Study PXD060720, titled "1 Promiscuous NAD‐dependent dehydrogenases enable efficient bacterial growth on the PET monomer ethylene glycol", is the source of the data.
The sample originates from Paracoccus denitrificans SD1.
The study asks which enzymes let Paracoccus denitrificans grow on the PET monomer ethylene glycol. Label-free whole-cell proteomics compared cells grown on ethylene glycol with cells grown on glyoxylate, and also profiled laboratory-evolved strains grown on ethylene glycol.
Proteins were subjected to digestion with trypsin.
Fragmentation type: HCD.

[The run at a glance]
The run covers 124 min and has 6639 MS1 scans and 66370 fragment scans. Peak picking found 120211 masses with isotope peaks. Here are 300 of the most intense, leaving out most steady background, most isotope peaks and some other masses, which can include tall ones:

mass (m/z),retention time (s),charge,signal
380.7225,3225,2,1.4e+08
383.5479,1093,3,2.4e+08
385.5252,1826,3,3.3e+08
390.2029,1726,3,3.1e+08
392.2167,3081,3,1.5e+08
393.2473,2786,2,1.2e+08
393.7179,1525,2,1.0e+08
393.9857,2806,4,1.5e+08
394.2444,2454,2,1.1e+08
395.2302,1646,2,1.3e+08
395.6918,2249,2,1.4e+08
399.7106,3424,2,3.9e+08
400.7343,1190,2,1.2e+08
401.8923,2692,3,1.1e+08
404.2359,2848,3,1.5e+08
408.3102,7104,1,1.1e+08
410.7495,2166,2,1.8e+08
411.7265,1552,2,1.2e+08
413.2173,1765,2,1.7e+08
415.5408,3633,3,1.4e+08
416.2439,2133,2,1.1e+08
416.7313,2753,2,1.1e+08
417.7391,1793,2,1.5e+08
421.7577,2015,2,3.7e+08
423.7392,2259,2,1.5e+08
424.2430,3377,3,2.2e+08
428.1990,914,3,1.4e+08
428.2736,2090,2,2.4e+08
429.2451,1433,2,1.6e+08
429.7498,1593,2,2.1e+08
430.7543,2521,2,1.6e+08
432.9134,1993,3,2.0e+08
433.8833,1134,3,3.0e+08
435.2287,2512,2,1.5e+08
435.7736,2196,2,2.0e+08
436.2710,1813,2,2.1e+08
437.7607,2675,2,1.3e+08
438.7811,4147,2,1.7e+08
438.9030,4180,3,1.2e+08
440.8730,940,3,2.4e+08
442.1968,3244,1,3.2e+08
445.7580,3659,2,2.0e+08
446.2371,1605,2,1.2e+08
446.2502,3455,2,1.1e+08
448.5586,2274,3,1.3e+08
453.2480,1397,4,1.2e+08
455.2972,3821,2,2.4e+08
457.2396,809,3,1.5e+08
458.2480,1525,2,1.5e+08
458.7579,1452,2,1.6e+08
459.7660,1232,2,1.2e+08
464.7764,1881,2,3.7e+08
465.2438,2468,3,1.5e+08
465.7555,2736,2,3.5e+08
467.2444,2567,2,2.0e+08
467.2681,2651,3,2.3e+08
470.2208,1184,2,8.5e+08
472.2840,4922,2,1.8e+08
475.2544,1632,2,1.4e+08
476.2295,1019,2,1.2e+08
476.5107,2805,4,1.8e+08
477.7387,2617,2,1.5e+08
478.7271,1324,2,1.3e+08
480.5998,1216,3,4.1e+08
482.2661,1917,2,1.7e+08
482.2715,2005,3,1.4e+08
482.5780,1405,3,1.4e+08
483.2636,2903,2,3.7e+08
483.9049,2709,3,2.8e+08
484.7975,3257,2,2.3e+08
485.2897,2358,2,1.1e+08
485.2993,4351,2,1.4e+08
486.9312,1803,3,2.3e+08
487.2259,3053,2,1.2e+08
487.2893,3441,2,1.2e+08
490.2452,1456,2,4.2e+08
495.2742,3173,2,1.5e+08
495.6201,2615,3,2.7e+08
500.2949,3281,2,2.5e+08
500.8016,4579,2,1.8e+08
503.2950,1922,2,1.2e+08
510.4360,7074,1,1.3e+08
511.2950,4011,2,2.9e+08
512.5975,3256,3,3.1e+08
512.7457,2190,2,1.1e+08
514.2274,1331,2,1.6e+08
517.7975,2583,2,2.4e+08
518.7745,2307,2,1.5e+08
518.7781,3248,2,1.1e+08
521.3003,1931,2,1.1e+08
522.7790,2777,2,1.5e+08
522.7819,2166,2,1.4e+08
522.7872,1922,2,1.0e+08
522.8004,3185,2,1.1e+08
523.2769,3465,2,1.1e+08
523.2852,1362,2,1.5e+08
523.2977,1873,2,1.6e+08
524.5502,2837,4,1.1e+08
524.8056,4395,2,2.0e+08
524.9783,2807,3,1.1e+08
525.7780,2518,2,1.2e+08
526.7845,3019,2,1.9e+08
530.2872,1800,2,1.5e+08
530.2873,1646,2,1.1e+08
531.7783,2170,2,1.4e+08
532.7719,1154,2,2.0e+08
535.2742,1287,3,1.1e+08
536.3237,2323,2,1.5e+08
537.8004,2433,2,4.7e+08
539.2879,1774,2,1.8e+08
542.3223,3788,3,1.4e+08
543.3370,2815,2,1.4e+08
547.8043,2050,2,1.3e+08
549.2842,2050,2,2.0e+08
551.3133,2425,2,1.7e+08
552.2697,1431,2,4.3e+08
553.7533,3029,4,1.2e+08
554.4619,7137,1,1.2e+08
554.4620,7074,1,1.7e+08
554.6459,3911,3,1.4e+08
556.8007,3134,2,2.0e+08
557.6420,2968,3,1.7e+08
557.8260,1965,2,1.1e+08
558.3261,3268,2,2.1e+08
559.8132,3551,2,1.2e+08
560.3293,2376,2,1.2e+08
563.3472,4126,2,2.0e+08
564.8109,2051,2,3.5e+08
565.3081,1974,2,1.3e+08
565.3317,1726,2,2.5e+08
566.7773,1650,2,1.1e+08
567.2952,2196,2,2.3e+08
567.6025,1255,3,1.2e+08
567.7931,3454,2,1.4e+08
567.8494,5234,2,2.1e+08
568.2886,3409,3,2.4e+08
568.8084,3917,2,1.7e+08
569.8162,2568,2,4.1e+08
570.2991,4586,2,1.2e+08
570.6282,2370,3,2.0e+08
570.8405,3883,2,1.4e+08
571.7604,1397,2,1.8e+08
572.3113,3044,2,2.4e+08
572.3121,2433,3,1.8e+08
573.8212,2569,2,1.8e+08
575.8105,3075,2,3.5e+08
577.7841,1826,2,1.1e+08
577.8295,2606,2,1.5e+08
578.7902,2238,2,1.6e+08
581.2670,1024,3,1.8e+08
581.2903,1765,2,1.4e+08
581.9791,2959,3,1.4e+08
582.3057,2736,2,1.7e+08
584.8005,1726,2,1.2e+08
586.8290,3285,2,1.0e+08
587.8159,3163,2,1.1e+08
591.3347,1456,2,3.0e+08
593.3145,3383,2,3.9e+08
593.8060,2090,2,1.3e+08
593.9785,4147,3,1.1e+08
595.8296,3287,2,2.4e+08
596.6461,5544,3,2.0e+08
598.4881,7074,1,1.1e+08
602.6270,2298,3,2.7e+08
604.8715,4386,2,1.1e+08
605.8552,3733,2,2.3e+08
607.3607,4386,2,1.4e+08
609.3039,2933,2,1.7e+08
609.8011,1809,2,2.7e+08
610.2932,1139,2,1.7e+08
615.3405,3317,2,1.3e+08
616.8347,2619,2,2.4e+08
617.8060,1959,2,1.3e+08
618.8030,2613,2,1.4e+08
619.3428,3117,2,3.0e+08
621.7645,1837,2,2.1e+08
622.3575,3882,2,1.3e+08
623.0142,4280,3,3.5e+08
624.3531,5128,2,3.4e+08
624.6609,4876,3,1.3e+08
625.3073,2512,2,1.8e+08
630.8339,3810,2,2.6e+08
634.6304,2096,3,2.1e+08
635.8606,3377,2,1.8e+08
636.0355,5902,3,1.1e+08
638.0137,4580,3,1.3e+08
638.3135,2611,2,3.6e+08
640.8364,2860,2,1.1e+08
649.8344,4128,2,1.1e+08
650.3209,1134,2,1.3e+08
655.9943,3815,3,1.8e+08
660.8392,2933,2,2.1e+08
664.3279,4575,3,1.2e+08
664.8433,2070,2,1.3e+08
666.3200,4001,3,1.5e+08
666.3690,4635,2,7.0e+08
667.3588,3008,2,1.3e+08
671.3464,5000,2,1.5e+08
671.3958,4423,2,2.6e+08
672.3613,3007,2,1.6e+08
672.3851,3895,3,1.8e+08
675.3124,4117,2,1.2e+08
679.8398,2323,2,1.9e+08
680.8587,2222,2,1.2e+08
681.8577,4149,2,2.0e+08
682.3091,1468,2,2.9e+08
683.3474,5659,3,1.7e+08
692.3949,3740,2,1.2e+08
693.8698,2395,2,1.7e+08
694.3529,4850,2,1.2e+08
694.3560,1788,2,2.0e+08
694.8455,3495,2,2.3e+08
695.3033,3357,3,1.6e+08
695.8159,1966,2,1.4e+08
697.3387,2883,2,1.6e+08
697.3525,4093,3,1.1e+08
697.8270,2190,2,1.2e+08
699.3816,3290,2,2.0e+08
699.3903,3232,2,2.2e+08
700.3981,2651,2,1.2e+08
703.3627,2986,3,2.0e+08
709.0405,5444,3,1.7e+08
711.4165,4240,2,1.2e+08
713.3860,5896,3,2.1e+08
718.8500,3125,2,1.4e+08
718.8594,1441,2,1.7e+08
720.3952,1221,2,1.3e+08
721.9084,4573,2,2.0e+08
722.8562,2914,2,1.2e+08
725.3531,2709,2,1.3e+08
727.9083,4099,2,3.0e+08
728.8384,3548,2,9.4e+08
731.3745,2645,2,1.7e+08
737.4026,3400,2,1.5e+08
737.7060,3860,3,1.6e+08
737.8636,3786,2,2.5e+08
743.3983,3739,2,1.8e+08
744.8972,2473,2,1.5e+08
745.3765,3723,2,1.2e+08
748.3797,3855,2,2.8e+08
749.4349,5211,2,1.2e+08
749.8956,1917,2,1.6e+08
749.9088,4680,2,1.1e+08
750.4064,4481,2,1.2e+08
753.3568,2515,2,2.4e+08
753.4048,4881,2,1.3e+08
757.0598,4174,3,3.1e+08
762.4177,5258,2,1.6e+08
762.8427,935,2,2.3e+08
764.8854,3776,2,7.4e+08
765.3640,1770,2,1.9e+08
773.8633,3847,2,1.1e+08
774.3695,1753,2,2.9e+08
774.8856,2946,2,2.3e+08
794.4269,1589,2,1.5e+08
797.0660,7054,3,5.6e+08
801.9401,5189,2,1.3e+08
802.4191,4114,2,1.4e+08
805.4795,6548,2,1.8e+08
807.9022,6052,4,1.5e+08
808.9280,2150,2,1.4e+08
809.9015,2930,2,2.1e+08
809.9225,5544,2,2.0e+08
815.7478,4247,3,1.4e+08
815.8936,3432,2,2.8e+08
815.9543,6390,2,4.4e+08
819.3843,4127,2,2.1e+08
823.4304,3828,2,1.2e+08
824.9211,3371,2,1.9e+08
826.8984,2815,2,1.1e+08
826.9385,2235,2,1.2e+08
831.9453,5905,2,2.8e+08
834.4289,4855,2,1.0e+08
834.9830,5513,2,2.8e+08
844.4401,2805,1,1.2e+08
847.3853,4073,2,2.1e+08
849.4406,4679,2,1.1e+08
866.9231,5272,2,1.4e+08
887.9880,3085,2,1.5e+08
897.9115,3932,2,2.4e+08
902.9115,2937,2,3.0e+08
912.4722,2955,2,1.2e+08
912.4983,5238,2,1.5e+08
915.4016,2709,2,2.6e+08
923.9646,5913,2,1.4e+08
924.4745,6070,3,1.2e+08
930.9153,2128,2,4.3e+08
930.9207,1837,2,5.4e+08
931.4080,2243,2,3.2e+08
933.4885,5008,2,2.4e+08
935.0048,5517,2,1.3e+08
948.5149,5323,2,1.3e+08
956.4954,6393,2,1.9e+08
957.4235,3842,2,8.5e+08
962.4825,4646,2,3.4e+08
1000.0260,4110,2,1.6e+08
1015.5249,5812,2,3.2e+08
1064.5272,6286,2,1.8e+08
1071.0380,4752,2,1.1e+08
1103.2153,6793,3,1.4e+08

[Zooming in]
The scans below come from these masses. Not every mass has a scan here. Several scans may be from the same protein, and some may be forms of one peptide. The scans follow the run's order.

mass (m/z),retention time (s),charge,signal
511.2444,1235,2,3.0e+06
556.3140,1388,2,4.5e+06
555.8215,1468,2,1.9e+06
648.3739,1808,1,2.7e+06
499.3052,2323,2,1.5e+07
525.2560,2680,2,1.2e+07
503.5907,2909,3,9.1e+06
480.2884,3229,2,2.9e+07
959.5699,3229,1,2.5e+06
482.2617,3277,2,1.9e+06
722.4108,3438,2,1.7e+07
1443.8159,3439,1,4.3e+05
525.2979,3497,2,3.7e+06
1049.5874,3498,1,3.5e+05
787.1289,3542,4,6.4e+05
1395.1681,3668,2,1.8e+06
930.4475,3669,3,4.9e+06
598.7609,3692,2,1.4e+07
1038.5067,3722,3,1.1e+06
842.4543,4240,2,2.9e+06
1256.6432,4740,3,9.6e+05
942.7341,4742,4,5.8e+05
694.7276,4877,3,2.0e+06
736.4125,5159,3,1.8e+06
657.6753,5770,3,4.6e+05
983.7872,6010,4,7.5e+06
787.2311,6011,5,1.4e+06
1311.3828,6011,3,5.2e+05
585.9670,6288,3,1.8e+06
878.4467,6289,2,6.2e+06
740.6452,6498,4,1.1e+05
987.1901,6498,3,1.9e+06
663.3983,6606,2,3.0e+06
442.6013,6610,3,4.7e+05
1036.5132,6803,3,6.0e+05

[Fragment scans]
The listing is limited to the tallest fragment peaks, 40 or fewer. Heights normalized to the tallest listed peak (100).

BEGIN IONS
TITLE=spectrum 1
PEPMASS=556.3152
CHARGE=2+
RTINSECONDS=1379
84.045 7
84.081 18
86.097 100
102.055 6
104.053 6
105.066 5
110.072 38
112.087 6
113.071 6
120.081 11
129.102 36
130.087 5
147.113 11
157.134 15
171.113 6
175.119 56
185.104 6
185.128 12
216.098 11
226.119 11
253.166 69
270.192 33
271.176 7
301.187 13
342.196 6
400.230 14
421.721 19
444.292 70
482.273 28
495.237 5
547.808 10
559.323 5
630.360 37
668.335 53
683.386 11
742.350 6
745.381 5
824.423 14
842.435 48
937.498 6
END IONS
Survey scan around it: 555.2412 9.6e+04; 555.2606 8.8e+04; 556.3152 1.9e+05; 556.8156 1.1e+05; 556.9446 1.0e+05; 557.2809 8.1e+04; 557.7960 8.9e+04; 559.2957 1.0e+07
Ion assignments:
  175.119 y1
  444.292 y4
  559.323 y5
  630.360 y6
  745.381 y7
  842.435 y8
  421.721 y8(2+)
  270.192 b2
  482.273 b4
  668.335 b6
  824.423 b8
  271.176 y2-NH3
  253.166 b2-NH3
  86.097 imm. L/I
  112.087 imm. R-NH3
Leading candidate: IRPDAN(deam)GVLR (99%)

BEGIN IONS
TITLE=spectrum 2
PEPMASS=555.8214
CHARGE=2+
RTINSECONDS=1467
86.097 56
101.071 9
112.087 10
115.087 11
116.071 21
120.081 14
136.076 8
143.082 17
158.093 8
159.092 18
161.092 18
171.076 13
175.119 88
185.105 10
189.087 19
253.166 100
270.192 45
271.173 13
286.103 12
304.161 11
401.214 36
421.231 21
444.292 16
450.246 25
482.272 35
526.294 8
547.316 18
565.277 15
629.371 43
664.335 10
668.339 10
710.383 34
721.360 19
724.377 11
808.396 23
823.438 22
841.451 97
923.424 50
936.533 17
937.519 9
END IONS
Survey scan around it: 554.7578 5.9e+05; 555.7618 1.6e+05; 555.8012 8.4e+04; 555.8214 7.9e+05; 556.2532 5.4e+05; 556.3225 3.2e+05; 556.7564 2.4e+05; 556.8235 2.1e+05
Compared with scan 1, this peptide measures about 0.99 Da lighter. Recurring here: that scan's b2, b4, y1 and y4. Shifted by that mass, divided by the ion's charge: scan 1's b8 to 823.438, y6 to 629.371, y8 to 841.451, y8(2+) to 421.231.
Ion assignments:
  175.119 y1
  444.292 y4
  629.371 y6
  841.451 y8
  421.231 y8(2+)
  270.192 b2
  482.272 b4
  724.377 b7
  823.438 b8
  936.533 b9
  158.093 y1-NH3
  271.173 y2-NH3
  253.166 b2-NH3
  547.316 p-NH3(2+)
  86.097 imm. L/I
  112.087 imm. R-NH3
Leading candidate: IRPDANGVLR (99%)

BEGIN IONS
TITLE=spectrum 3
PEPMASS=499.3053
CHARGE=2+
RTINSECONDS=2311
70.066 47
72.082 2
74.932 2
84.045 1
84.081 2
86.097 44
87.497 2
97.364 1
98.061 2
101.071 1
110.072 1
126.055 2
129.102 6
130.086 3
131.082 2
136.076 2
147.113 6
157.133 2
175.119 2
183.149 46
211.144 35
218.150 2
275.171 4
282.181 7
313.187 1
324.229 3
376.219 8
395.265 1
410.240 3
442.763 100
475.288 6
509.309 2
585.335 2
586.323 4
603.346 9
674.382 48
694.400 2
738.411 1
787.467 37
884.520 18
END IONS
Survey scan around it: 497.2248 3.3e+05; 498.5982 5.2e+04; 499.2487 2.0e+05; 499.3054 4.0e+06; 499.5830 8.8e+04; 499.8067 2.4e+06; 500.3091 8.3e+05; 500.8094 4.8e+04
Ion assignments:
  147.113 y1
  218.150 y2
  275.171 y3
  376.219 y4
  475.288 y5
  603.346 y6
  674.382 y7
  787.467 y8
  884.520 y9
  442.763 y9(2+)
  211.144 b2
  324.229 b3
  395.265 b4
  129.102 y1-H2O
  130.086 y1-NH3
  585.335 y6-H2O
  586.323 y6-NH3
  183.149 a2
  282.181 int PLA
  313.187 int LAQ
  410.240 int PLAQ
  509.309 int PLAQV
  70.066 imm. P
  72.082 imm. V
  84.045 imm. Q-NH3
  84.081 imm. K-NH3
  86.097 imm. L/I
  101.071 imm. Q
Leading candidate: LPLAQVTGAK (99%)

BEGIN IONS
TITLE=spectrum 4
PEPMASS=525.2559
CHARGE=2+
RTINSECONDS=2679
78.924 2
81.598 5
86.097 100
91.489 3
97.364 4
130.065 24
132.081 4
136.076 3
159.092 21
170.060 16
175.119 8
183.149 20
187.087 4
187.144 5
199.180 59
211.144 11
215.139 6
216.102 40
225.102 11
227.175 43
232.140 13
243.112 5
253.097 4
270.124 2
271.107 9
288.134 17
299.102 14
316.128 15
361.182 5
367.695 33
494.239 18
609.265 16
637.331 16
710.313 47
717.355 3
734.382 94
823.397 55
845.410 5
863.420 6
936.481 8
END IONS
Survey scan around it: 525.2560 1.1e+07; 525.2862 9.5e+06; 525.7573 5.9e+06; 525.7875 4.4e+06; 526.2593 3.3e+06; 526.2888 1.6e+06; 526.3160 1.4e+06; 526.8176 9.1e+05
Ion assignments:
  175.119 y1
  232.140 y2
  361.182 y3
  637.331 y5
  734.382 y6
  367.695 y6(2+)
  863.420 y7
  316.128 b2
  717.355 y6-NH3
  845.410 y7-H2O
  288.134 a2
  183.149 int PL-CO
  211.144 int PL
  86.097 imm. L/I
  136.076 imm. Y
  159.092 imm. W
Leading candidate: WEPLYEGR (99%)

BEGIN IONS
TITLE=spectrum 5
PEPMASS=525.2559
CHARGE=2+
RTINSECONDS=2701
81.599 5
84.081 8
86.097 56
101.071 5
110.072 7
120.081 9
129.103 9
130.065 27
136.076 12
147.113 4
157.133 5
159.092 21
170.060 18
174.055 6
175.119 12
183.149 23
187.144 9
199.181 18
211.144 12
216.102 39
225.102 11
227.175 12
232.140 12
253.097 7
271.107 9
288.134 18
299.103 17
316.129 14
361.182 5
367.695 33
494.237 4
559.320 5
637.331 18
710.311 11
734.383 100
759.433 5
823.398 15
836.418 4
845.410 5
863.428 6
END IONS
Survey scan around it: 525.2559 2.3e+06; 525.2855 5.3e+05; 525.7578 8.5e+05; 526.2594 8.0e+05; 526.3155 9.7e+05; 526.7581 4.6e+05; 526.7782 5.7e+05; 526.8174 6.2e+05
Same precursor as scan 4 and at about the same time. Recurring here: scan 4's b2, y1, y2, y3, y5, y6, y6(2+) and y7.
Ion assignments:
  175.119 y1
  232.140 y2
  361.182 y3
  637.331 y5
  734.383 y6
  367.695 y6(2+)
  863.428 y7
  316.129 b2
  845.410 y7-H2O
  288.134 a2
  183.149 int PL-CO
  211.144 int PL
  86.097 imm. L/I
  136.076 imm. Y
  159.092 imm. W
Leading candidate: WEPLYEGR (99%)

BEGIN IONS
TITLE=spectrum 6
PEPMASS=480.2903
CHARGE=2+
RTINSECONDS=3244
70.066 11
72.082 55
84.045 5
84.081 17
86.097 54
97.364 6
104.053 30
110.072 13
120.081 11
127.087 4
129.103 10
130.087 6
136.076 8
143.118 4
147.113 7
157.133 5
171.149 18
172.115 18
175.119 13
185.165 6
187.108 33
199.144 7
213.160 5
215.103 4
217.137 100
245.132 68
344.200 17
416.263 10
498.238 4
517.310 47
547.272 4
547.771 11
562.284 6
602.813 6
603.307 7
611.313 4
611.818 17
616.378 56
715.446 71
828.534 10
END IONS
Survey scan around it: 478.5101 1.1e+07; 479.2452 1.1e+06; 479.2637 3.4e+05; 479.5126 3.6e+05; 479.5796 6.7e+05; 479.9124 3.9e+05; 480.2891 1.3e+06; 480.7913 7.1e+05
Ion assignments:
  175.119 y1
  416.263 y4
  517.310 y5
  616.378 y6
  715.446 y7
  828.534 y8
  245.132 b2
  344.200 b3
  217.137 a2
  171.149 int VV-CO
  185.165 int LV-CO
  199.144 int VV
  213.160 int LV
  72.082 imm. V
  86.097 imm. L/I
  104.053 imm. M
Leading candidate: MLVVTGLAR (99%)

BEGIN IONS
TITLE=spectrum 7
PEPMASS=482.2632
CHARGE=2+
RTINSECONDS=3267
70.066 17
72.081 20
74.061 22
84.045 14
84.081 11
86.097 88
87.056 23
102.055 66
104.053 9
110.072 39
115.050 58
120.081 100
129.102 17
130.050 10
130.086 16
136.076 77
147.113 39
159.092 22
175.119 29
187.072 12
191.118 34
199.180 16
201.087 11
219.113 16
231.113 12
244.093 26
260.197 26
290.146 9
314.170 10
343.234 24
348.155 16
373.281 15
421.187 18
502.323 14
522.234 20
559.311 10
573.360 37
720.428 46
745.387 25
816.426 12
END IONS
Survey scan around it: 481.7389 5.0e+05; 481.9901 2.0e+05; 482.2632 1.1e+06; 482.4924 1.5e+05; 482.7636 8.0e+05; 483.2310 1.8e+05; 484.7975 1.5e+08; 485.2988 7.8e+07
Ion assignments:
  147.113 y1
  260.197 y2
  373.281 y3
  502.323 y4
  573.360 y5
  720.428 y6
  115.050 b2
  244.093 b3
  129.102 y1-H2O
  130.086 y1-NH3
  87.056 a2
  187.072 int GE
  191.118 int FA-CO
  201.087 int AE
  219.113 int FA
  314.170 int AEI
  348.155 int EFA
  84.045 imm. E-H2O
  84.081 imm. K-NH3
  86.097 imm. L/I
  102.055 imm. E
  120.081 imm. F
Leading candidate: GGEFAEILK (90%)

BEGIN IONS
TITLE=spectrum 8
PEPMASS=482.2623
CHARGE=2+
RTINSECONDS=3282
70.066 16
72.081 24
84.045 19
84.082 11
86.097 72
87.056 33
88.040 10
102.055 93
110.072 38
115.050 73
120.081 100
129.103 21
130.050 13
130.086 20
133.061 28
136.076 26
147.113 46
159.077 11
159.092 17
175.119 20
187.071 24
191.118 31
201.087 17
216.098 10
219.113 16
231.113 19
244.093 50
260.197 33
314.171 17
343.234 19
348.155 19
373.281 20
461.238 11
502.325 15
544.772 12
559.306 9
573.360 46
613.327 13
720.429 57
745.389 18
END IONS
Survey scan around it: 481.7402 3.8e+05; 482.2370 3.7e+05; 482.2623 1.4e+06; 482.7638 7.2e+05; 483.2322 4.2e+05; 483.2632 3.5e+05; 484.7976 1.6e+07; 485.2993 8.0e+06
Same precursor as scan 7 and at about the same time. Recurring here: scan 7's b2, b3, y1, y2, y3, y4, y5 and y6.
Ion assignments:
  147.113 y1
  260.197 y2
  373.281 y3
  502.325 y4
  573.360 y5
  720.429 y6
  115.050 b2
  244.093 b3
  129.103 y1-H2O
  130.086 y1-NH3
  87.056 a2
  216.098 a3
  159.077 int GE-CO
  187.071 int GE
  191.118 int FA-CO
  201.087 int AE
  219.113 int FA
  314.171 int AEI
  348.155 int EFA
  461.238 int FAEI
  84.045 imm. E-H2O
  84.082 imm. K-NH3
  86.097 imm. L/I
  102.055 imm. E
  120.081 imm. F
Leading candidate: GGEFAEILK (99%)

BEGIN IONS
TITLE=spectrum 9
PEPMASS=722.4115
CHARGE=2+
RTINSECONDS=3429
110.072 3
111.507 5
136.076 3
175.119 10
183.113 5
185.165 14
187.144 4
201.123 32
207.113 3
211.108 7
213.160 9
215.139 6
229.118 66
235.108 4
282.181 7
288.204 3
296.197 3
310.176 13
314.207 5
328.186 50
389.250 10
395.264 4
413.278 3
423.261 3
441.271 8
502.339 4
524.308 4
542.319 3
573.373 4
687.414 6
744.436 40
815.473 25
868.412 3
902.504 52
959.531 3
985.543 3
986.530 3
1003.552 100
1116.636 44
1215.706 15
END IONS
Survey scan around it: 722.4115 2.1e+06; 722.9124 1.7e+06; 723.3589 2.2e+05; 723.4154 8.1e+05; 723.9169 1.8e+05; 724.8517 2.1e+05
Ion assignments:
  175.119 y1
  288.204 y2
  389.250 y3
  502.339 y4
  573.373 y5
  687.414 y6
  744.436 y7
  815.473 y8
  902.504 y9
  1003.552 y10
  1116.636 y11
  1215.706 y12
  229.118 b2
  328.186 b3
  441.271 b4
  542.319 b5
  985.543 y10-H2O
  986.530 y10-NH3
  211.108 b2-H2O
  310.176 b3-H2O
  423.261 b4-H2O
  524.308 b5-H2O
  201.123 a2
  413.278 a4
  185.165 int VI-CO
  187.144 int IT-CO
  213.160 int VI
  215.139 int IT
  296.197 int VIT-H2O
  314.207 int VIT
Leading candidate: EVVITSAGNAITLR (99%)

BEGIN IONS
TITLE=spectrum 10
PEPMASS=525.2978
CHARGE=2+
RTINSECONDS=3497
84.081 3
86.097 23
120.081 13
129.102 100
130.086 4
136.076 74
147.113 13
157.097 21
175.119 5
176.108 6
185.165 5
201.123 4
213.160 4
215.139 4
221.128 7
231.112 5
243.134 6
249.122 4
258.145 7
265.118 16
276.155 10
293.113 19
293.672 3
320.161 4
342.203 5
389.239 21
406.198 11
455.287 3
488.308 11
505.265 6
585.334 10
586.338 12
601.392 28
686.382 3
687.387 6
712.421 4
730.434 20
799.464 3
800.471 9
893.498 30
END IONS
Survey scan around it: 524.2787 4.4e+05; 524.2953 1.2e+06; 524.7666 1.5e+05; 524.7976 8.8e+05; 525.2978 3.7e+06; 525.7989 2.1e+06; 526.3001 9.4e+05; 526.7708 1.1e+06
Ion assignments:
  147.113 y1
  276.155 y2
  389.239 y3
  488.308 y4
  601.392 y5
  730.434 y6
  893.498 y7
  157.097 b2
  320.161 b3
  130.086 y1-NH3
  258.145 y2-H2O
  712.421 y6-H2O
  129.102 a2
  185.165 int LV-CO
  213.160 int LV
  215.139 int EL-CO
  243.134 int EL
  265.118 int YE-CO
  293.113 int YE
  342.203 int ELV
  406.198 int YEL
  455.287 int ELVL
  505.265 int VYEL
  84.081 imm. K-NH3
  86.097 imm. L/I
  136.076 imm. Y
Leading candidate: GVYELVLEK (99%)

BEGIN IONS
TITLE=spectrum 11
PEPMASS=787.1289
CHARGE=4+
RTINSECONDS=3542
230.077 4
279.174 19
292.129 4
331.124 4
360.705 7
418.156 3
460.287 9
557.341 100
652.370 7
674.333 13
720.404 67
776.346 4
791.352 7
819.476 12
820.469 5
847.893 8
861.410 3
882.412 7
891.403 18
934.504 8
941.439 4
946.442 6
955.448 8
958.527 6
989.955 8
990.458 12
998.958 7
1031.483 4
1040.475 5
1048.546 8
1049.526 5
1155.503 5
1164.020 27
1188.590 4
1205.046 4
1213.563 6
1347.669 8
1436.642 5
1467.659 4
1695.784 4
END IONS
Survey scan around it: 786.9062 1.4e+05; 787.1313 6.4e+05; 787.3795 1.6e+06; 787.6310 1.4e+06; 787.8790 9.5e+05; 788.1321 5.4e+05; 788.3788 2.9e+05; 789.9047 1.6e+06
Ion assignments:
  460.287 y4
  557.341 y5
  279.174 y5(2+)
  720.404 y6
  360.705 y6(2+)
  819.476 y7
  934.504 y8
  1048.546 y9
  891.403 b7
  1467.659 b12
  791.352 b13(2+)
  847.893 b14(2+)
  955.448 b16(2+)
  998.958 b17(2+)
  1164.020 b20(2+)
  776.346 b20(3+)
  1213.563 b21(2+)
  1347.669 y12-NH3
  674.333 y12-NH3(2+)
  882.412 b15-H2O(2+)
  946.442 b16-H2O(2+)
  989.955 b17-H2O(2+)
  990.458 b17-NH3(2+)
  1040.475 b18-H2O(2+)
  1155.503 b20-NH3(2+)
  1205.046 b21-NH3(2+)
  230.077 int ND
  292.129 int YQ
  331.124 int TND
  418.156 int STND
Leading candidate: GEYQYLHPNEHVNLSQSTNDVYPTALR (90%)

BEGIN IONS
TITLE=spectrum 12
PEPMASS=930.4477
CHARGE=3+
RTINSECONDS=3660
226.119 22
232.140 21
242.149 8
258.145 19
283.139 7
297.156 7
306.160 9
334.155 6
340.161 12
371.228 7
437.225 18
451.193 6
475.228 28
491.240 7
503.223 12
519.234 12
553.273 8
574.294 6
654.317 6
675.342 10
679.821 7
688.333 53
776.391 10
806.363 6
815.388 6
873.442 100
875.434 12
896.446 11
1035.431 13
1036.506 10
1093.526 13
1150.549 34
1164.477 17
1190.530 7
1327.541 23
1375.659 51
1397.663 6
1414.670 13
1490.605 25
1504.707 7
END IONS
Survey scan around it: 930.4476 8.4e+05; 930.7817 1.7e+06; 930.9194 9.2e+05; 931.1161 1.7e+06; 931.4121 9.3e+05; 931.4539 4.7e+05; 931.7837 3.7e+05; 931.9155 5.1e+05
Ion assignments:
  232.140 y2
  475.228 y4
  574.294 y5
  675.342 y6
  776.391 y7
  873.442 y8
  437.225 y8(2+)
  1036.506 y9
  1093.526 y10
  1150.549 y11
  1375.659 y13
  688.333 y13(2+)
  1504.707 y14
  334.155 b2
  519.234 b5
  815.388 b8
  1414.670 b13
  679.821 y13-NH3(2+)
  306.160 a2
  491.240 a5
  226.119 int PQ
  283.139 int PQG
  297.156 int PAQ
  340.161 int PQGG
  503.223 int PQGGY
  553.273 int PAQQQ
  654.317 int PAQQQT
Leading candidate: WFGGAPAQQQTLEPQGGYPTTVQDGR (99%)

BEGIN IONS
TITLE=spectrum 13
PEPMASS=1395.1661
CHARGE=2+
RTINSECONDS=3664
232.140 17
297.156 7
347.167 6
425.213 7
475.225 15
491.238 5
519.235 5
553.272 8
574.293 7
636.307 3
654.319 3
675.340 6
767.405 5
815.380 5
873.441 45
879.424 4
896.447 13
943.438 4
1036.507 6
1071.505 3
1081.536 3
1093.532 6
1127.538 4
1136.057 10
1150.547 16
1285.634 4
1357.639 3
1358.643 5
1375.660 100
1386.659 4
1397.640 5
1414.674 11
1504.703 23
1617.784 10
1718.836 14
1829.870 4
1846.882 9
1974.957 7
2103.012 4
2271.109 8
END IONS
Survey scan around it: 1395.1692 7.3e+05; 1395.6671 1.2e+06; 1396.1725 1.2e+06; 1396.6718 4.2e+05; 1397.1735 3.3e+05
Same neutral mass as scan 12, in a different charge state and at about the same time. The peaks in common include that scan's y5, y6, y8, y9, y10, y11, y13 and y14.
Ion assignments:
  232.140 y2
  347.167 y3
  475.225 y4
  574.293 y5
  675.340 y6
  873.441 y8
  1036.507 y9
  1093.532 y10
  1150.547 y11
  1375.660 y13
  1504.703 y14
  1617.784 y15
  1718.836 y16
  1846.882 y17
  1974.957 y18
  2103.012 y19
  2271.109 y21
  1136.057 y21(2+)
  519.235 b5
  815.380 b8
  943.438 b9
  1071.505 b10
  1285.634 b12
  1414.674 b13
  1357.639 y13-H2O
  1358.643 y13-NH3
  1829.870 y17-NH3
  1127.538 y21-NH3(2+)
  1397.640 b13-NH3
  491.238 a5
  1386.659 p-NH3(2+)
  297.156 int PAQ
  425.213 int PAQQ
  553.272 int PAQQQ
  654.319 int PAQQQT
Leading candidate: WFGGAPAQQQTLEPQGGYPTTVQDGR (99%)

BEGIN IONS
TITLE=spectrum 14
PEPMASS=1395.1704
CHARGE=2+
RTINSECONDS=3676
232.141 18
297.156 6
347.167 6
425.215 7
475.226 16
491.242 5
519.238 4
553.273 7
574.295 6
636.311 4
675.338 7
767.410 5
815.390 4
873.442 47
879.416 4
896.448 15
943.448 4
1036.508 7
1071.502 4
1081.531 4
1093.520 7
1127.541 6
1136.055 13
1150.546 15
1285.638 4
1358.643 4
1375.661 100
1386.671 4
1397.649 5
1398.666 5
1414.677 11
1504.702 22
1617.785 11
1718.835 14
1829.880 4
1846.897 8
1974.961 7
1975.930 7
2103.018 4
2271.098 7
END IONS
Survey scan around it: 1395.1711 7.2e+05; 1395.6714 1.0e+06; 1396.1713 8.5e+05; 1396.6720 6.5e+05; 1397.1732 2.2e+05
The same neutral mass as scan 12, in a different charge state and at about the same time. Recurring here: that scan's y5, y6, y8, y9, y10, y11, y13 and y14.
Ion assignments:
  232.141 y2
  347.167 y3
  475.226 y4
  574.295 y5
  675.338 y6
  873.442 y8
  1036.508 y9
  1093.520 y10
  1150.546 y11
  1375.661 y13
  1504.702 y14
  1617.785 y15
  1718.835 y16
  1846.897 y17
  1974.961 y18
  2103.018 y19
  2271.098 y21
  1136.055 y21(2+)
  519.238 b5
  815.390 b8
  943.448 b9
  1071.502 b10
  1285.638 b12
  1414.677 b13
  1358.643 y13-NH3
  1829.880 y17-NH3
  1127.541 y21-NH3(2+)
  1397.649 b13-NH3
  491.242 a5
  1386.671 p-NH3(2+)
  297.156 int PAQ
  425.215 int PAQQ
  553.273 int PAQQQ
Leading candidate: WFGGAPAQQQTLEPQGGYPTTVQDGR (99%)

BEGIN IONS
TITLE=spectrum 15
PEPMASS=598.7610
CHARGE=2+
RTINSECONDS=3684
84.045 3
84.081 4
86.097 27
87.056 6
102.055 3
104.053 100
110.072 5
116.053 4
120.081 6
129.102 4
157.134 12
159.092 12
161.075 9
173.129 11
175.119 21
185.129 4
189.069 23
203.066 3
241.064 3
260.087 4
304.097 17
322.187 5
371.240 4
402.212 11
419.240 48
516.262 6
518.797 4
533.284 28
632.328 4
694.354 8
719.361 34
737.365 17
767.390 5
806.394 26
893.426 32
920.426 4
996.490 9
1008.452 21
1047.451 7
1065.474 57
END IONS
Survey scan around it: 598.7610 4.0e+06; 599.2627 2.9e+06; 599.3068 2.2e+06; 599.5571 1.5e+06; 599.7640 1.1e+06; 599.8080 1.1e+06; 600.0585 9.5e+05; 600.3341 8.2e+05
Ion assignments:
  175.119 y1
  322.187 y2
  419.240 y3
  533.284 y4
  719.361 y5
  806.394 y6
  893.426 y7
  1008.452 y8
  1065.474 y9
  189.069 b2
  304.097 b3
  402.212 y3-NH3
  161.075 a2
  203.066 int DS
  260.087 int GDS
  87.056 imm. N
  104.053 imm. M
  120.081 imm. F
  159.092 imm. W
Leading candidate: MGDSSWNPFR (99%)

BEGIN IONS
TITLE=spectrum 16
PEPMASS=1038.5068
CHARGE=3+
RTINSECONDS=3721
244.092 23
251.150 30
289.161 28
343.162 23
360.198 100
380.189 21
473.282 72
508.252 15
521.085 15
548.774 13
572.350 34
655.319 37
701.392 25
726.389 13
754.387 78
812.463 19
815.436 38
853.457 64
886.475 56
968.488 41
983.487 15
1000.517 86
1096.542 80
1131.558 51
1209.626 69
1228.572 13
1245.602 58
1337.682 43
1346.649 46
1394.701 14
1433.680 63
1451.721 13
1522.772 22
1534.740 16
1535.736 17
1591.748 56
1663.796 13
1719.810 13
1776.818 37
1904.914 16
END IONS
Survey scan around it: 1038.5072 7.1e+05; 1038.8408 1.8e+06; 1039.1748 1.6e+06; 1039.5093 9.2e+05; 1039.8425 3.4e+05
Ion assignments:
  289.161 y2
  360.198 y3
  473.282 y4
  572.350 y5
  701.392 y6
  815.436 y7
  886.475 y8
  1000.517 y9
  1131.558 y10
  1245.602 y11
  1346.649 y12
  1433.680 y13
  1534.740 y14
  1591.748 y15
  1719.810 y17
  1776.818 y18
  251.150 b2
  380.189 b3
  508.252 b4
  655.319 b5
  754.387 b6
  853.457 b7
  968.488 b8
  1096.542 b9
  548.774 b9(2+)
  1209.626 b10
  1337.682 b11
  1394.701 b12
  1451.721 b13
  1522.772 b14
  983.487 y9-NH3
  1228.572 y11-NH3
  1663.796 b16-NH3
  726.389 a6
  244.092 int DQ
  343.162 int VDQ
  1535.736 y14 13C
Leading candidate: LHEQFVVDQIQGGAGTSTNMNANEVIANR (99%)

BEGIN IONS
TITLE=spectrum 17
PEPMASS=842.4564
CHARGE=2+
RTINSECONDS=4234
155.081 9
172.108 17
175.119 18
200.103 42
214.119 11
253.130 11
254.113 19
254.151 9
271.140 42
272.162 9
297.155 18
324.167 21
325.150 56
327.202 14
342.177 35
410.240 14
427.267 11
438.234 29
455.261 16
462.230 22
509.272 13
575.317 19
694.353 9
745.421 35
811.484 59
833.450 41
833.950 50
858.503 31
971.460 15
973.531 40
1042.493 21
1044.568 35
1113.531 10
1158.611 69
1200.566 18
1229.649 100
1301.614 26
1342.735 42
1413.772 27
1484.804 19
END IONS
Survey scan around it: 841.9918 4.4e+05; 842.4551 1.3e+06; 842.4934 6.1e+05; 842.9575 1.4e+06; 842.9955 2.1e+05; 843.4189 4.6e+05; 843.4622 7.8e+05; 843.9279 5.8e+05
Ion assignments:
  175.119 y1
  462.230 y4
  575.317 y5
  745.421 y7
  858.503 y8
  973.531 y9
  1044.568 y10
  1158.611 y11
  1229.649 y12
  1342.735 y13
  1413.772 y14
  1484.804 y15
  200.103 b2
  271.140 b3
  342.177 b4
  455.261 b5
  253.130 b3-H2O
  254.113 b3-NH3
  324.167 b4-H2O
  325.150 b4-NH3
  438.234 b5-NH3
  509.272 b6-NH3
  694.353 b8-NH3
  172.108 a2
  427.267 a5
  833.450 p-H2O(2+)
  214.119 int AAA
  254.151 int LSA-H2O
  272.162 int LSA
  327.202 int AAAL
  833.950 p-H2O(2+) 13C
Leading candidate: QAAALANADLGLLSAER (99%)

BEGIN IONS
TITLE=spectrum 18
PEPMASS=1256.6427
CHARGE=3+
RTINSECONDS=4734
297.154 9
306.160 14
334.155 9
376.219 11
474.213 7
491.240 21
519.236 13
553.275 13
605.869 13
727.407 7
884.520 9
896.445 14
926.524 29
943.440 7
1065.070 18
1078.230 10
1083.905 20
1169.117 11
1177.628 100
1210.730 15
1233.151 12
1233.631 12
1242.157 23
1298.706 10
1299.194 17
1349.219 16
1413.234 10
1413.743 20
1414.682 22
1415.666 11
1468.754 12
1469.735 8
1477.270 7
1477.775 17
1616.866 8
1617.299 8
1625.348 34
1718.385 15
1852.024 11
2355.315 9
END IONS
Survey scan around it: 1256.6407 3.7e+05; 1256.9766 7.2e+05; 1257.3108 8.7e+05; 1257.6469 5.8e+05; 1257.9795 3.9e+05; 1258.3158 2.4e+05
Relative to scan 14, this peptide measures about 978.58 Da heavier. Recurring here: scan 14's b5, b9 and b13. Moved by the same mass, divided by the ion's charge: scan 14's y2 to 1210.730 (y12 here), y8 to 1852.024 (y18 here), y21(2+) to 1625.348 (y31(2+) here).
Ion assignments:
  376.219 y4
  884.520 y9
  1210.730 y12
  605.869 y12(2+)
  727.407 y14(2+)
  1852.024 y18
  926.524 y18(2+)
  1065.070 y21(2+)
  1177.628 y23(2+)
  1242.157 y24(2+)
  1298.706 y25(2+)
  1349.219 y26(2+)
  1413.234 y27(2+)
  1477.270 y28(2+)
  1625.348 y31(2+)
  334.155 b2
  519.236 b5
  943.440 b9
  1414.682 b13
  1169.117 y23-NH3(2+)
  1233.151 y24-H2O(2+)
  1233.631 y24-NH3(2+)
  1468.754 y28-NH3(2+)
  306.160 a2
  491.240 a5
  297.154 int PAQ
  553.275 int PAQQQ
  1413.743 y27(2+) 13C
  1477.775 y28(2+) 13C
Leading candidate: WFGGAPAQQQTLEPQGGYPTTVQDGRLPLAQVTGAK (90%)

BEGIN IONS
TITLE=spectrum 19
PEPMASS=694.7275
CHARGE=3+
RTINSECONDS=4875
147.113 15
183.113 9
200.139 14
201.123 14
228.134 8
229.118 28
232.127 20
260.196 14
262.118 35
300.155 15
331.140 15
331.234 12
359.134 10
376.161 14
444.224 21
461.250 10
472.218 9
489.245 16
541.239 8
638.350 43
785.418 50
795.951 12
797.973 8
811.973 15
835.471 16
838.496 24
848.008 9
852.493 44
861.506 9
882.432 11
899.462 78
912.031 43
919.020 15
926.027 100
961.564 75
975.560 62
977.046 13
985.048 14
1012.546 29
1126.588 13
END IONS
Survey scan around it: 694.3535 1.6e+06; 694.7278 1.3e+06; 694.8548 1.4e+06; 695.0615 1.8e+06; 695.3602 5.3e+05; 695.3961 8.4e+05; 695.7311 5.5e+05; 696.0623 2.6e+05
Ion assignments:
  232.127 y2
  835.471 y14(2+)
  985.048 y17(2+)
  229.118 b2
  300.155 b3
  795.951 b14(2+)
  852.493 b15(2+)
  926.027 b16(2+)
  975.560 b17(2+)
  919.020 y16-NH3(2+)
  201.123 a2
Leading candidate: LDAILRPESLTRPQLFVN (90%)
Likely interfering peptide: GGFNLNFGSYALK, 2+, precursor 694.35. Ions: y1 147.113, y2 260.196, b3 262.118, y3 331.234, b4 376.161, b5 489.245, y6 638.350, y7 785.418, y8 899.462, y9 1012.546, y10 1126.588

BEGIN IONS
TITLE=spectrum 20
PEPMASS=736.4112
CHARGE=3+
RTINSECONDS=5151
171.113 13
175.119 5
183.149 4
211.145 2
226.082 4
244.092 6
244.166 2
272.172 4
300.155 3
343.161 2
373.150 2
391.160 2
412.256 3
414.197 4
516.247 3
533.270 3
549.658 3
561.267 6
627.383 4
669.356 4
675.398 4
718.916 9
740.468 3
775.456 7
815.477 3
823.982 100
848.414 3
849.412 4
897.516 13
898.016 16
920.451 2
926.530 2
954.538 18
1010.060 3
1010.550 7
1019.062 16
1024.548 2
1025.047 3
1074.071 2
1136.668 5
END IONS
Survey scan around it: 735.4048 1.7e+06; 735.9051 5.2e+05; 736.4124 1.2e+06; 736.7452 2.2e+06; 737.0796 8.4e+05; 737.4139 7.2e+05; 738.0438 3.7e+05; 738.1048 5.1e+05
Ion assignments:
  175.119 y1
  627.383 y5
  740.468 y6
  926.530 y8
  1136.668 y10
  675.398 y12(2+)
  718.916 y13(2+)
  775.456 y14(2+)
  823.982 y15(2+)
  897.516 y16(2+)
  954.538 y17(2+)
  1019.062 y18(2+)
  171.113 b2
  300.155 b3
  414.197 b4
  561.267 b5
  815.477 y15-NH3(2+)
  1010.060 y18-H2O(2+)
  1010.550 y18-NH3(2+)
  533.270 a5
  183.149 int PI-CO
  211.145 int PI
  226.082 int EN-H2O
  244.092 int EN
  343.161 int VEN
  373.150 int ENF-H2O
  391.160 int ENF
  898.016 y16(2+) 13C
Leading candidate: AVENFPISGRPIGEIPELIR (99%)

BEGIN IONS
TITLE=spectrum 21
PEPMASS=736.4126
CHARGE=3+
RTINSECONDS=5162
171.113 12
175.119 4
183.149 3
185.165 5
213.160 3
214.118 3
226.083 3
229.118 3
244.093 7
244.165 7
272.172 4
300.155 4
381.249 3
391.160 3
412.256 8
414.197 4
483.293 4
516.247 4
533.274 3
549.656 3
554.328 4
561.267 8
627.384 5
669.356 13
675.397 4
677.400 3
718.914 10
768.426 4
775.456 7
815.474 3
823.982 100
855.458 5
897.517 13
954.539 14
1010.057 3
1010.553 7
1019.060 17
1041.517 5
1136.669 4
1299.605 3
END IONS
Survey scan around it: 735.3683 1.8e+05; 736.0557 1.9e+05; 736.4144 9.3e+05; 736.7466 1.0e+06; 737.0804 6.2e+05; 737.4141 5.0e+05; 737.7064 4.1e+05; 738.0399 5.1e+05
Same precursor as scan 20 and at about the same time. Recurring here: that scan's y10, y12(2+), y13(2+), y14(2+), y15(2+), y16(2+), y17(2+) and y18(2+).
Ion assignments:
  175.119 y1
  627.384 y5
  1136.669 y10
  675.397 y12(2+)
  718.914 y13(2+)
  775.456 y14(2+)
  823.982 y15(2+)
  897.517 y16(2+)
  954.539 y17(2+)
  1019.060 y18(2+)
  171.113 b2
  300.155 b3
  414.197 b4
  561.267 b5
  815.474 y15-NH3(2+)
  1010.057 y18-H2O(2+)
  1010.553 y18-NH3(2+)
  533.274 a5
  226.083 int EN-H2O
  229.118 int VE
  244.093 int EN
  391.160 int ENF
Leading candidate: AVENFPISGRPIGEIPELIR (99%)

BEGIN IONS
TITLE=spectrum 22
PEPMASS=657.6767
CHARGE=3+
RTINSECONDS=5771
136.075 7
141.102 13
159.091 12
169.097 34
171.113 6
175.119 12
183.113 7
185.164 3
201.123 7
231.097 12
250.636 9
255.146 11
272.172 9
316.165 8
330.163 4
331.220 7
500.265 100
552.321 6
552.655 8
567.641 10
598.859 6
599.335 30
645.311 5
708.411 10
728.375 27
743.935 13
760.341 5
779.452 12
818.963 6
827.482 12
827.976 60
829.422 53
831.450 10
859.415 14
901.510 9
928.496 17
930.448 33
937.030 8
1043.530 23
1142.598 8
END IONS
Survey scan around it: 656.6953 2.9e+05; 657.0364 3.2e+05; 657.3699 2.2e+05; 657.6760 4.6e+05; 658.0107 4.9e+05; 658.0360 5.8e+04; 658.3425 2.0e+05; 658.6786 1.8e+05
Ion assignments:
  175.119 y1
  272.172 y2
  500.265 y4
  250.636 y4(2+)
  599.335 y5
  728.375 y6
  829.422 y7
  928.496 y8
  645.311 b5
  760.341 b6
  859.415 b7
  930.448 b8
  1043.530 b9
  1142.598 b10
  255.146 b3-H2O
  171.113 int VA
  183.113 int VT-H2O
  201.123 int VT
  231.097 int TE
  159.091 imm. W
Leading candidate: SKGWWDVALVTEVPMPR (99%)

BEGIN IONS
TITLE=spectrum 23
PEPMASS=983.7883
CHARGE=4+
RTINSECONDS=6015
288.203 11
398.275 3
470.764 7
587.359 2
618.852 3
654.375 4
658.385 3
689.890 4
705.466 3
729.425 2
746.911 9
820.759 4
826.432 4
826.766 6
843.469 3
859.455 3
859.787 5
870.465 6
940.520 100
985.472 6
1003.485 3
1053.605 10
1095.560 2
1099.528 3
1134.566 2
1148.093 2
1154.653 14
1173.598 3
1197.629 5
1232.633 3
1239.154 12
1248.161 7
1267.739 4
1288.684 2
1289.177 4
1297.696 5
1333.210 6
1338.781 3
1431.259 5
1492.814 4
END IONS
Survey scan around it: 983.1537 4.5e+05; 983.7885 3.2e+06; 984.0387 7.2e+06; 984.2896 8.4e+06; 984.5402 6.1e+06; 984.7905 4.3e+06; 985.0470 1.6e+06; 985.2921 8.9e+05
Ion assignments:
  288.203 y2
  658.385 y6
  729.425 y7
  843.469 y8
  940.520 y9
  470.764 y9(2+)
  1053.605 y10
  1154.653 y11
  1267.739 y12
  1338.781 y13
  398.275 b4
  705.466 b7
  618.852 b12(2+)
  654.375 b13(2+)
  689.890 b14(2+)
  1492.814 b15
  746.911 b15(2+)
  1148.093 b23(2+)
  1197.629 b24(2+)
  1248.161 b25(2+)
  1333.210 b27(2+)
  1239.154 b25-H2O(2+)
  1288.684 b26-H2O(2+)
  1289.177 b26-NH3(2+)
  1431.259 b29-H2O(2+)
Leading candidate: LVGKPPLPDTFAAANPPHPASDTVTVALTIPNAALADLR (99%)

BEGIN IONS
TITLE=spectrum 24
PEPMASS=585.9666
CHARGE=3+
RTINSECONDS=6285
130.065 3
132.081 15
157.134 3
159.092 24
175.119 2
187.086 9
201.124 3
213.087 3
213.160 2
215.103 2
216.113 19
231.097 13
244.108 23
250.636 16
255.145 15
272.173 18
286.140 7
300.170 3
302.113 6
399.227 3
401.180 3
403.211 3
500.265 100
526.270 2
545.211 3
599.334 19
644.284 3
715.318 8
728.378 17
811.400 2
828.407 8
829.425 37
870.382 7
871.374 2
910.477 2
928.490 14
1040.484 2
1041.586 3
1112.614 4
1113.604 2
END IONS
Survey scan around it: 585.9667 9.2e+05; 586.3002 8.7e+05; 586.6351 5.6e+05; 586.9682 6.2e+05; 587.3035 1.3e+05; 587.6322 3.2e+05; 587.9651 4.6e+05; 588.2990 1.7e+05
Relative to scan 22, this peptide measures about 215.13 Da lighter. Recurring here: that scan's y1, y2, y4, y4(2+), y5, y6, y7 and y8. Moved by the same mass: that scan's b6 to 545.211 (b4 here), b7 to 644.284 (b5 here), b8 to 715.318 (b6 here), b9 to 828.407 (b7 here).
Ion assignments:
  175.119 y1
  272.173 y2
  403.211 y3
  500.265 y4
  250.636 y4(2+)
  599.334 y5
  300.170 y5(2+)
  728.378 y6
  829.425 y7
  928.490 y8
  1041.586 y9
  1112.614 y10
  244.108 b2
  545.211 b4
  644.284 b5
  715.318 b6
  828.407 b7
  255.145 y2-NH3
  910.477 y8-H2O
  216.113 a2
  201.124 int VT
  213.087 int TE-H2O
  213.160 int LV
  215.103 int DV
  231.097 int TE
  286.140 int DVA
  302.113 int WD
  399.227 int DVAL
  401.180 int WDV
  159.092 imm. W
Leading candidate: GWWDVALVTEVPMPR (99%)

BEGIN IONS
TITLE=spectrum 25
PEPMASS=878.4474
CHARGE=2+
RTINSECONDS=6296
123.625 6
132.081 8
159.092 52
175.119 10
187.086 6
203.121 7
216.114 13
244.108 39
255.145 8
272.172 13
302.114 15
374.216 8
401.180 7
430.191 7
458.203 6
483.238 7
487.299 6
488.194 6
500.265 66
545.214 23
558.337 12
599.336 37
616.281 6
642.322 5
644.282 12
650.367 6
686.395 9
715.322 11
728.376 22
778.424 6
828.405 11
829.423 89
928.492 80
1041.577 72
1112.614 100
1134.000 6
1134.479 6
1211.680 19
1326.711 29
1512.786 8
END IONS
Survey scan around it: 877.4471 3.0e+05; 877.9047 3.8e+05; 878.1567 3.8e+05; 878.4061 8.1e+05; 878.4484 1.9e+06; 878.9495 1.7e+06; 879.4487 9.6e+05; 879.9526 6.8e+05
Same neutral mass as scan 24, in a different charge state and at about the same time. Recurring here: that scan's y2, y4, y5, y6, y7, y8, y9 and y10.
Ion assignments:
  175.119 y1
  272.172 y2
  500.265 y4
  599.336 y5
  728.376 y6
  829.423 y7
  928.492 y8
  1041.577 y9
  1112.614 y10
  1211.680 y11
  1326.711 y12
  1512.786 y13
  244.108 b2
  430.191 b3
  545.214 b4
  644.282 b5
  715.322 b6
  828.405 b7
  255.145 y2-NH3
  483.238 y4-NH3
  216.114 a2
  302.114 int WD
  401.180 int WDV
  488.194 int WWD
  159.092 imm. W
Leading candidate: GWWDVALVTEVPMPR (99%)
Likely interfering peptide: VMGAEEGHAWGFWNALHDADALEDEAQALAQR, 4+, precursor 877.90. Ions: y3 374.216, y4 487.299, y5 558.337, y6 686.395

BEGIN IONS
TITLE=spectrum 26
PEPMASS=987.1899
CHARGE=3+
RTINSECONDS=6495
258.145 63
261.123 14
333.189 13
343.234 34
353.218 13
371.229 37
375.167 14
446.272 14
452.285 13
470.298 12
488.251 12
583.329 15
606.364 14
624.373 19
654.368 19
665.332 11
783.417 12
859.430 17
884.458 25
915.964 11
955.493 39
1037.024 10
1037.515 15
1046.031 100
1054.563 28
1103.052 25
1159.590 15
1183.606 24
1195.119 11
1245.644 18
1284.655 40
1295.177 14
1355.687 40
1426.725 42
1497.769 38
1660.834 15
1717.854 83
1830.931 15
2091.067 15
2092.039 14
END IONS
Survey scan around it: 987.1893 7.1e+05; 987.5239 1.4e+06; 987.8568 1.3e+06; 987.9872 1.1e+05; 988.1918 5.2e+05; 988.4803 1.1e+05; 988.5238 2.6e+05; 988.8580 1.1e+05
Ion assignments:
  333.189 y3
  446.272 y4
  583.329 y5
  654.368 y6
  783.417 y7
  884.458 y8
  955.493 y9
  1054.563 y10
  1183.606 y11
  1284.655 y12
  1355.687 y13
  1426.725 y14
  1497.769 y15
  1660.834 y16
  1717.854 y17
  859.430 y17(2+)
  1830.931 y18
  915.964 y18(2+)
  2091.067 y20
  1046.031 y20(2+)
  1103.052 y21(2+)
  1159.590 y22(2+)
  1195.119 y23(2+)
  1245.644 y24(2+)
  1295.177 y25(2+)
  258.145 b3
  371.229 b4
  470.298 b5
  1037.024 y20-H2O(2+)
  1037.515 y20-NH3(2+)
  353.218 b4-H2O
  452.285 b5-H2O
  624.373 b7-H2O
  343.234 a4
  261.123 int PY
  375.167 int NPY
  488.251 int LNPY
  665.332 int PYIGYA
Leading candidate: SIGIVTALNPYIGYAAATEVATEAHLTGR (99%)

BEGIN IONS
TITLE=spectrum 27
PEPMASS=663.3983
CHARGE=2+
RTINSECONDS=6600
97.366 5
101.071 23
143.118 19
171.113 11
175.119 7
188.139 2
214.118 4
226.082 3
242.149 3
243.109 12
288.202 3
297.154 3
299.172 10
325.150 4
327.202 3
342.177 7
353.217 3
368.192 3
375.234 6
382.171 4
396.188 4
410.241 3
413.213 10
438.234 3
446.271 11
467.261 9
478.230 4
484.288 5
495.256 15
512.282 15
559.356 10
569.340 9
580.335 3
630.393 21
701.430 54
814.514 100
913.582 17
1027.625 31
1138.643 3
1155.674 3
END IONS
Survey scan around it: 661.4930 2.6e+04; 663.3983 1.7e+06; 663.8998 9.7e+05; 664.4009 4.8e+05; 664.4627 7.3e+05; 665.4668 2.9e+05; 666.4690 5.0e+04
Ion assignments:
  175.119 y1
  288.202 y2
  375.234 y3
  446.271 y4
  559.356 y5
  630.393 y6
  701.430 y7
  814.514 y8
  913.582 y9
  1027.625 y10
  1155.674 y11
  171.113 b2
  299.172 b3
  413.213 b4
  512.282 b5
  569.340 y11-H2O(2+)
  396.188 b4-NH3
  495.256 b5-NH3
  143.118 a2
  484.288 a5
  214.118 int NV
  242.149 int LQ
  243.109 int QN
  327.202 int NVI
  342.177 int QNV
  101.071 imm. Q
Leading candidate: GLQNVIAALASLR (99%)

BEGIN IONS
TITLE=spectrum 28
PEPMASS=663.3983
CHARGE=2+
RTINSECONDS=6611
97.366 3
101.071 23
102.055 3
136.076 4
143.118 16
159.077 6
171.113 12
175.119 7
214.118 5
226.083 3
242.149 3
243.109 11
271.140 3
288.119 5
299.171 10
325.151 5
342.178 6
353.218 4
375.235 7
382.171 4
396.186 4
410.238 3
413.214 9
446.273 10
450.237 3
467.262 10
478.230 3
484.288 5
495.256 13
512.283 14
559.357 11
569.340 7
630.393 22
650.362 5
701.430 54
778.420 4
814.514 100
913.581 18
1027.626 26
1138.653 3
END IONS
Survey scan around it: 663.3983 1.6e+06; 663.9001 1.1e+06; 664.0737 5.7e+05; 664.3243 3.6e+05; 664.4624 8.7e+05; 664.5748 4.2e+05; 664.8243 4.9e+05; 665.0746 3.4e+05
Same precursor as scan 27 and at about the same time. The peaks in common include scan 27's y3, y4, y5, y6, y7, y8, y9 and y10.
Ion assignments:
  175.119 y1
  375.235 y3
  446.273 y4
  559.357 y5
  630.393 y6
  701.430 y7
  814.514 y8
  913.581 y9
  1027.626 y10
  171.113 b2
  299.171 b3
  413.214 b4
  512.283 b5
  1138.653 y11-NH3
  569.340 y11-H2O(2+)
  396.186 b4-NH3
  495.256 b5-NH3
  143.118 a2
  484.288 a5
  159.077 int AS
  214.118 int NV
  242.149 int LQ
  243.109 int QN
  342.178 int QNV
  101.071 imm. Q
Leading candidate: GLQNVIAALASLR (99%)

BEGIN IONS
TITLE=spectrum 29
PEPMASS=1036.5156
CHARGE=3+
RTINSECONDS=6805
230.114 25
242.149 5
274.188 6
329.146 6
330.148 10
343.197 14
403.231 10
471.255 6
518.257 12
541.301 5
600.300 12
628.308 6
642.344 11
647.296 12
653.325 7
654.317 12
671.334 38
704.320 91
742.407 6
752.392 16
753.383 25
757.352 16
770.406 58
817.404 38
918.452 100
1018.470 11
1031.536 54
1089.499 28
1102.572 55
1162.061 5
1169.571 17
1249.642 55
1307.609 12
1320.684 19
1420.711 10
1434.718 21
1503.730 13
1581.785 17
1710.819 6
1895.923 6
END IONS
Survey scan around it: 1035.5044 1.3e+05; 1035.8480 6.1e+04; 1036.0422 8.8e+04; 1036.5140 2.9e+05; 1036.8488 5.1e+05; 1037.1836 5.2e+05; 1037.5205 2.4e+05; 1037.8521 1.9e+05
Ion assignments:
  274.188 y2
  403.231 y3
  518.257 y4
  647.296 y5
  704.320 y6
  817.404 y7
  918.452 y8
  1031.536 y9
  1102.572 y10
  1249.642 y11
  1320.684 y12
  1434.718 y13
  1581.785 y14
  1710.819 y15
  1895.923 y17
  1169.571 y21(2+)
  1503.730 y27(2+)
  230.114 b2
  343.197 b3
  471.255 b4
  600.300 b5
  671.334 b6
  770.406 b7
  653.325 b6-H2O
  654.317 b6-NH3
  752.392 b7-H2O
  753.383 b7-NH3
  742.407 a7
  242.149 int QL
  329.146 int QEA
  330.148 int PMT
  628.308 int PMTLGQ
Leading candidate: TQLQEAVPMTLGQEFNAFAITIGEDEVR (99%)

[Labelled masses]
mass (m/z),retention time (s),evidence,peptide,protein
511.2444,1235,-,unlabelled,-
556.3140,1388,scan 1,IRPDAN(deam)GVLR,Lipoprotein (A1B9H2)
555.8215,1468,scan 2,IRPDANGVLR,Lipoprotein (A1B9H2)
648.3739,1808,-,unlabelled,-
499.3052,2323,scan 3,LPLAQVTGAK,Lipoprotein (A1B9H2)
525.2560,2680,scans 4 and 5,WEPLYEGR,Lipoprotein (A1B9H2)
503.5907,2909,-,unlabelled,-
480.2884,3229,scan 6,MLVVTGLAR,Lipoprotein (A1B9H2)
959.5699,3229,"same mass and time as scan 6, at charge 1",MLVVTGLAR,Lipoprotein (A1B9H2)
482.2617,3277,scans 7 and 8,GGEFAEILK,Aspartate ammonia-lyase (A1B0K6)
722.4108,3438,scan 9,EVVITSAGNAITLR,Lipoprotein (A1B9H2)
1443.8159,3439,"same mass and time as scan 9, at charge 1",EVVITSAGNAITLR,Lipoprotein (A1B9H2)
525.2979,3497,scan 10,GVYELVLEK,Aspartate ammonia-lyase (A1B0K6)
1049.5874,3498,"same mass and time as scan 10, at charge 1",GVYELVLEK,Aspartate ammonia-lyase (A1B0K6)
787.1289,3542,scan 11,GEYQYLHPNEHVNLSQSTNDVYPTALR,Aspartate ammonia-lyase (A1B0K6)
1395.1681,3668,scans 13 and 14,WFGGAPAQQQTLEPQGGYPTTVQDGR,Lipoprotein (A1B9H2)
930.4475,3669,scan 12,WFGGAPAQQQTLEPQGGYPTTVQDGR,Lipoprotein (A1B9H2)
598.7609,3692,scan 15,MGDSSWNPFR,Lipoprotein (A1B9H2)
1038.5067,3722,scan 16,LHEQFVVDQIQGGAGTSTNMNANEVIANR,Aspartate ammonia-lyase (A1B0K6)
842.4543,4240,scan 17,QAAALANADLGLLSAER,Aspartate ammonia-lyase (A1B0K6)
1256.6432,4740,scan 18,WFGGAPAQQQTLEPQGGYPTTVQDGRLPLAQVTGAK,Lipoprotein (A1B9H2)
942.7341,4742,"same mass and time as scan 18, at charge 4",WFGGAPAQQQTLEPQGGYPTTVQDGRLPLAQVTGAK,Lipoprotein (A1B9H2)
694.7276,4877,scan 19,LDAILRPESLTRPQLFVN,Aspartate ammonia-lyase (A1B0K6)
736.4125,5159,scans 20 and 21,AVENFPISGRPIGEIPELIR,Aspartate ammonia-lyase (A1B0K6)
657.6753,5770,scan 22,SKGWWDVALVTEVPMPR,Lipoprotein (A1B9H2)
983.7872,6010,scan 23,LVGKPPLPDTFAAANPPHPASDTVTVALTIPNAALADLR,Lipoprotein (A1B9H2)
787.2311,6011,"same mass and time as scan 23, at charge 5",LVGKPPLPDTFAAANPPHPASDTVTVALTIPNAALADLR,Lipoprotein (A1B9H2)
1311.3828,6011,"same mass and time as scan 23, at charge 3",LVGKPPLPDTFAAANPPHPASDTVTVALTIPNAALADLR,Lipoprotein (A1B9H2)
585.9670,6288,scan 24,GWWDVALVTEVPMPR,Lipoprotein (A1B9H2)
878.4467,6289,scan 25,GWWDVALVTEVPMPR,Lipoprotein (A1B9H2)
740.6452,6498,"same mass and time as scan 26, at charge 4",SIGIVTALNPYIGYAAATEVATEAHLTGR,Aspartate ammonia-lyase (A1B0K6)
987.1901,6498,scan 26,SIGIVTALNPYIGYAAATEVATEAHLTGR,Aspartate ammonia-lyase (A1B0K6)
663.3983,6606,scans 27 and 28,GLQNVIAALASLR,Aspartate ammonia-lyase (A1B0K6)
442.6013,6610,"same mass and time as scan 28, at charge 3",GLQNVIAALASLR,Aspartate ammonia-lyase (A1B0K6)
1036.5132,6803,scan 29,TQLQEAVPMTLGQEFNAFAITIGEDEVR,Aspartate ammonia-lyase (A1B0K6)

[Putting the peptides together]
- Scans 1, 2, 3, 4, 5, 6, 9, 12, 13, 14, 15, 18, 22, 23, 24 and 25: 11 peptides of Lipoprotein (Pden_4100, A1B9H2). These scans cover residues 22-101, 104-113 and 116-168 of its 169 residues.
- Scans 7, 8, 10, 11, 16, 17, 19, 20, 21, 26, 27, 28 and 29: 10 peptides of Aspartate ammonia-lyase (Pden_0939, A1B0K6). These scans cover residues 29-48, 55-71, 87-115, 125-151, 157-169, 176-184, 188-215, 406-443 and 451-468 of its 468 residues.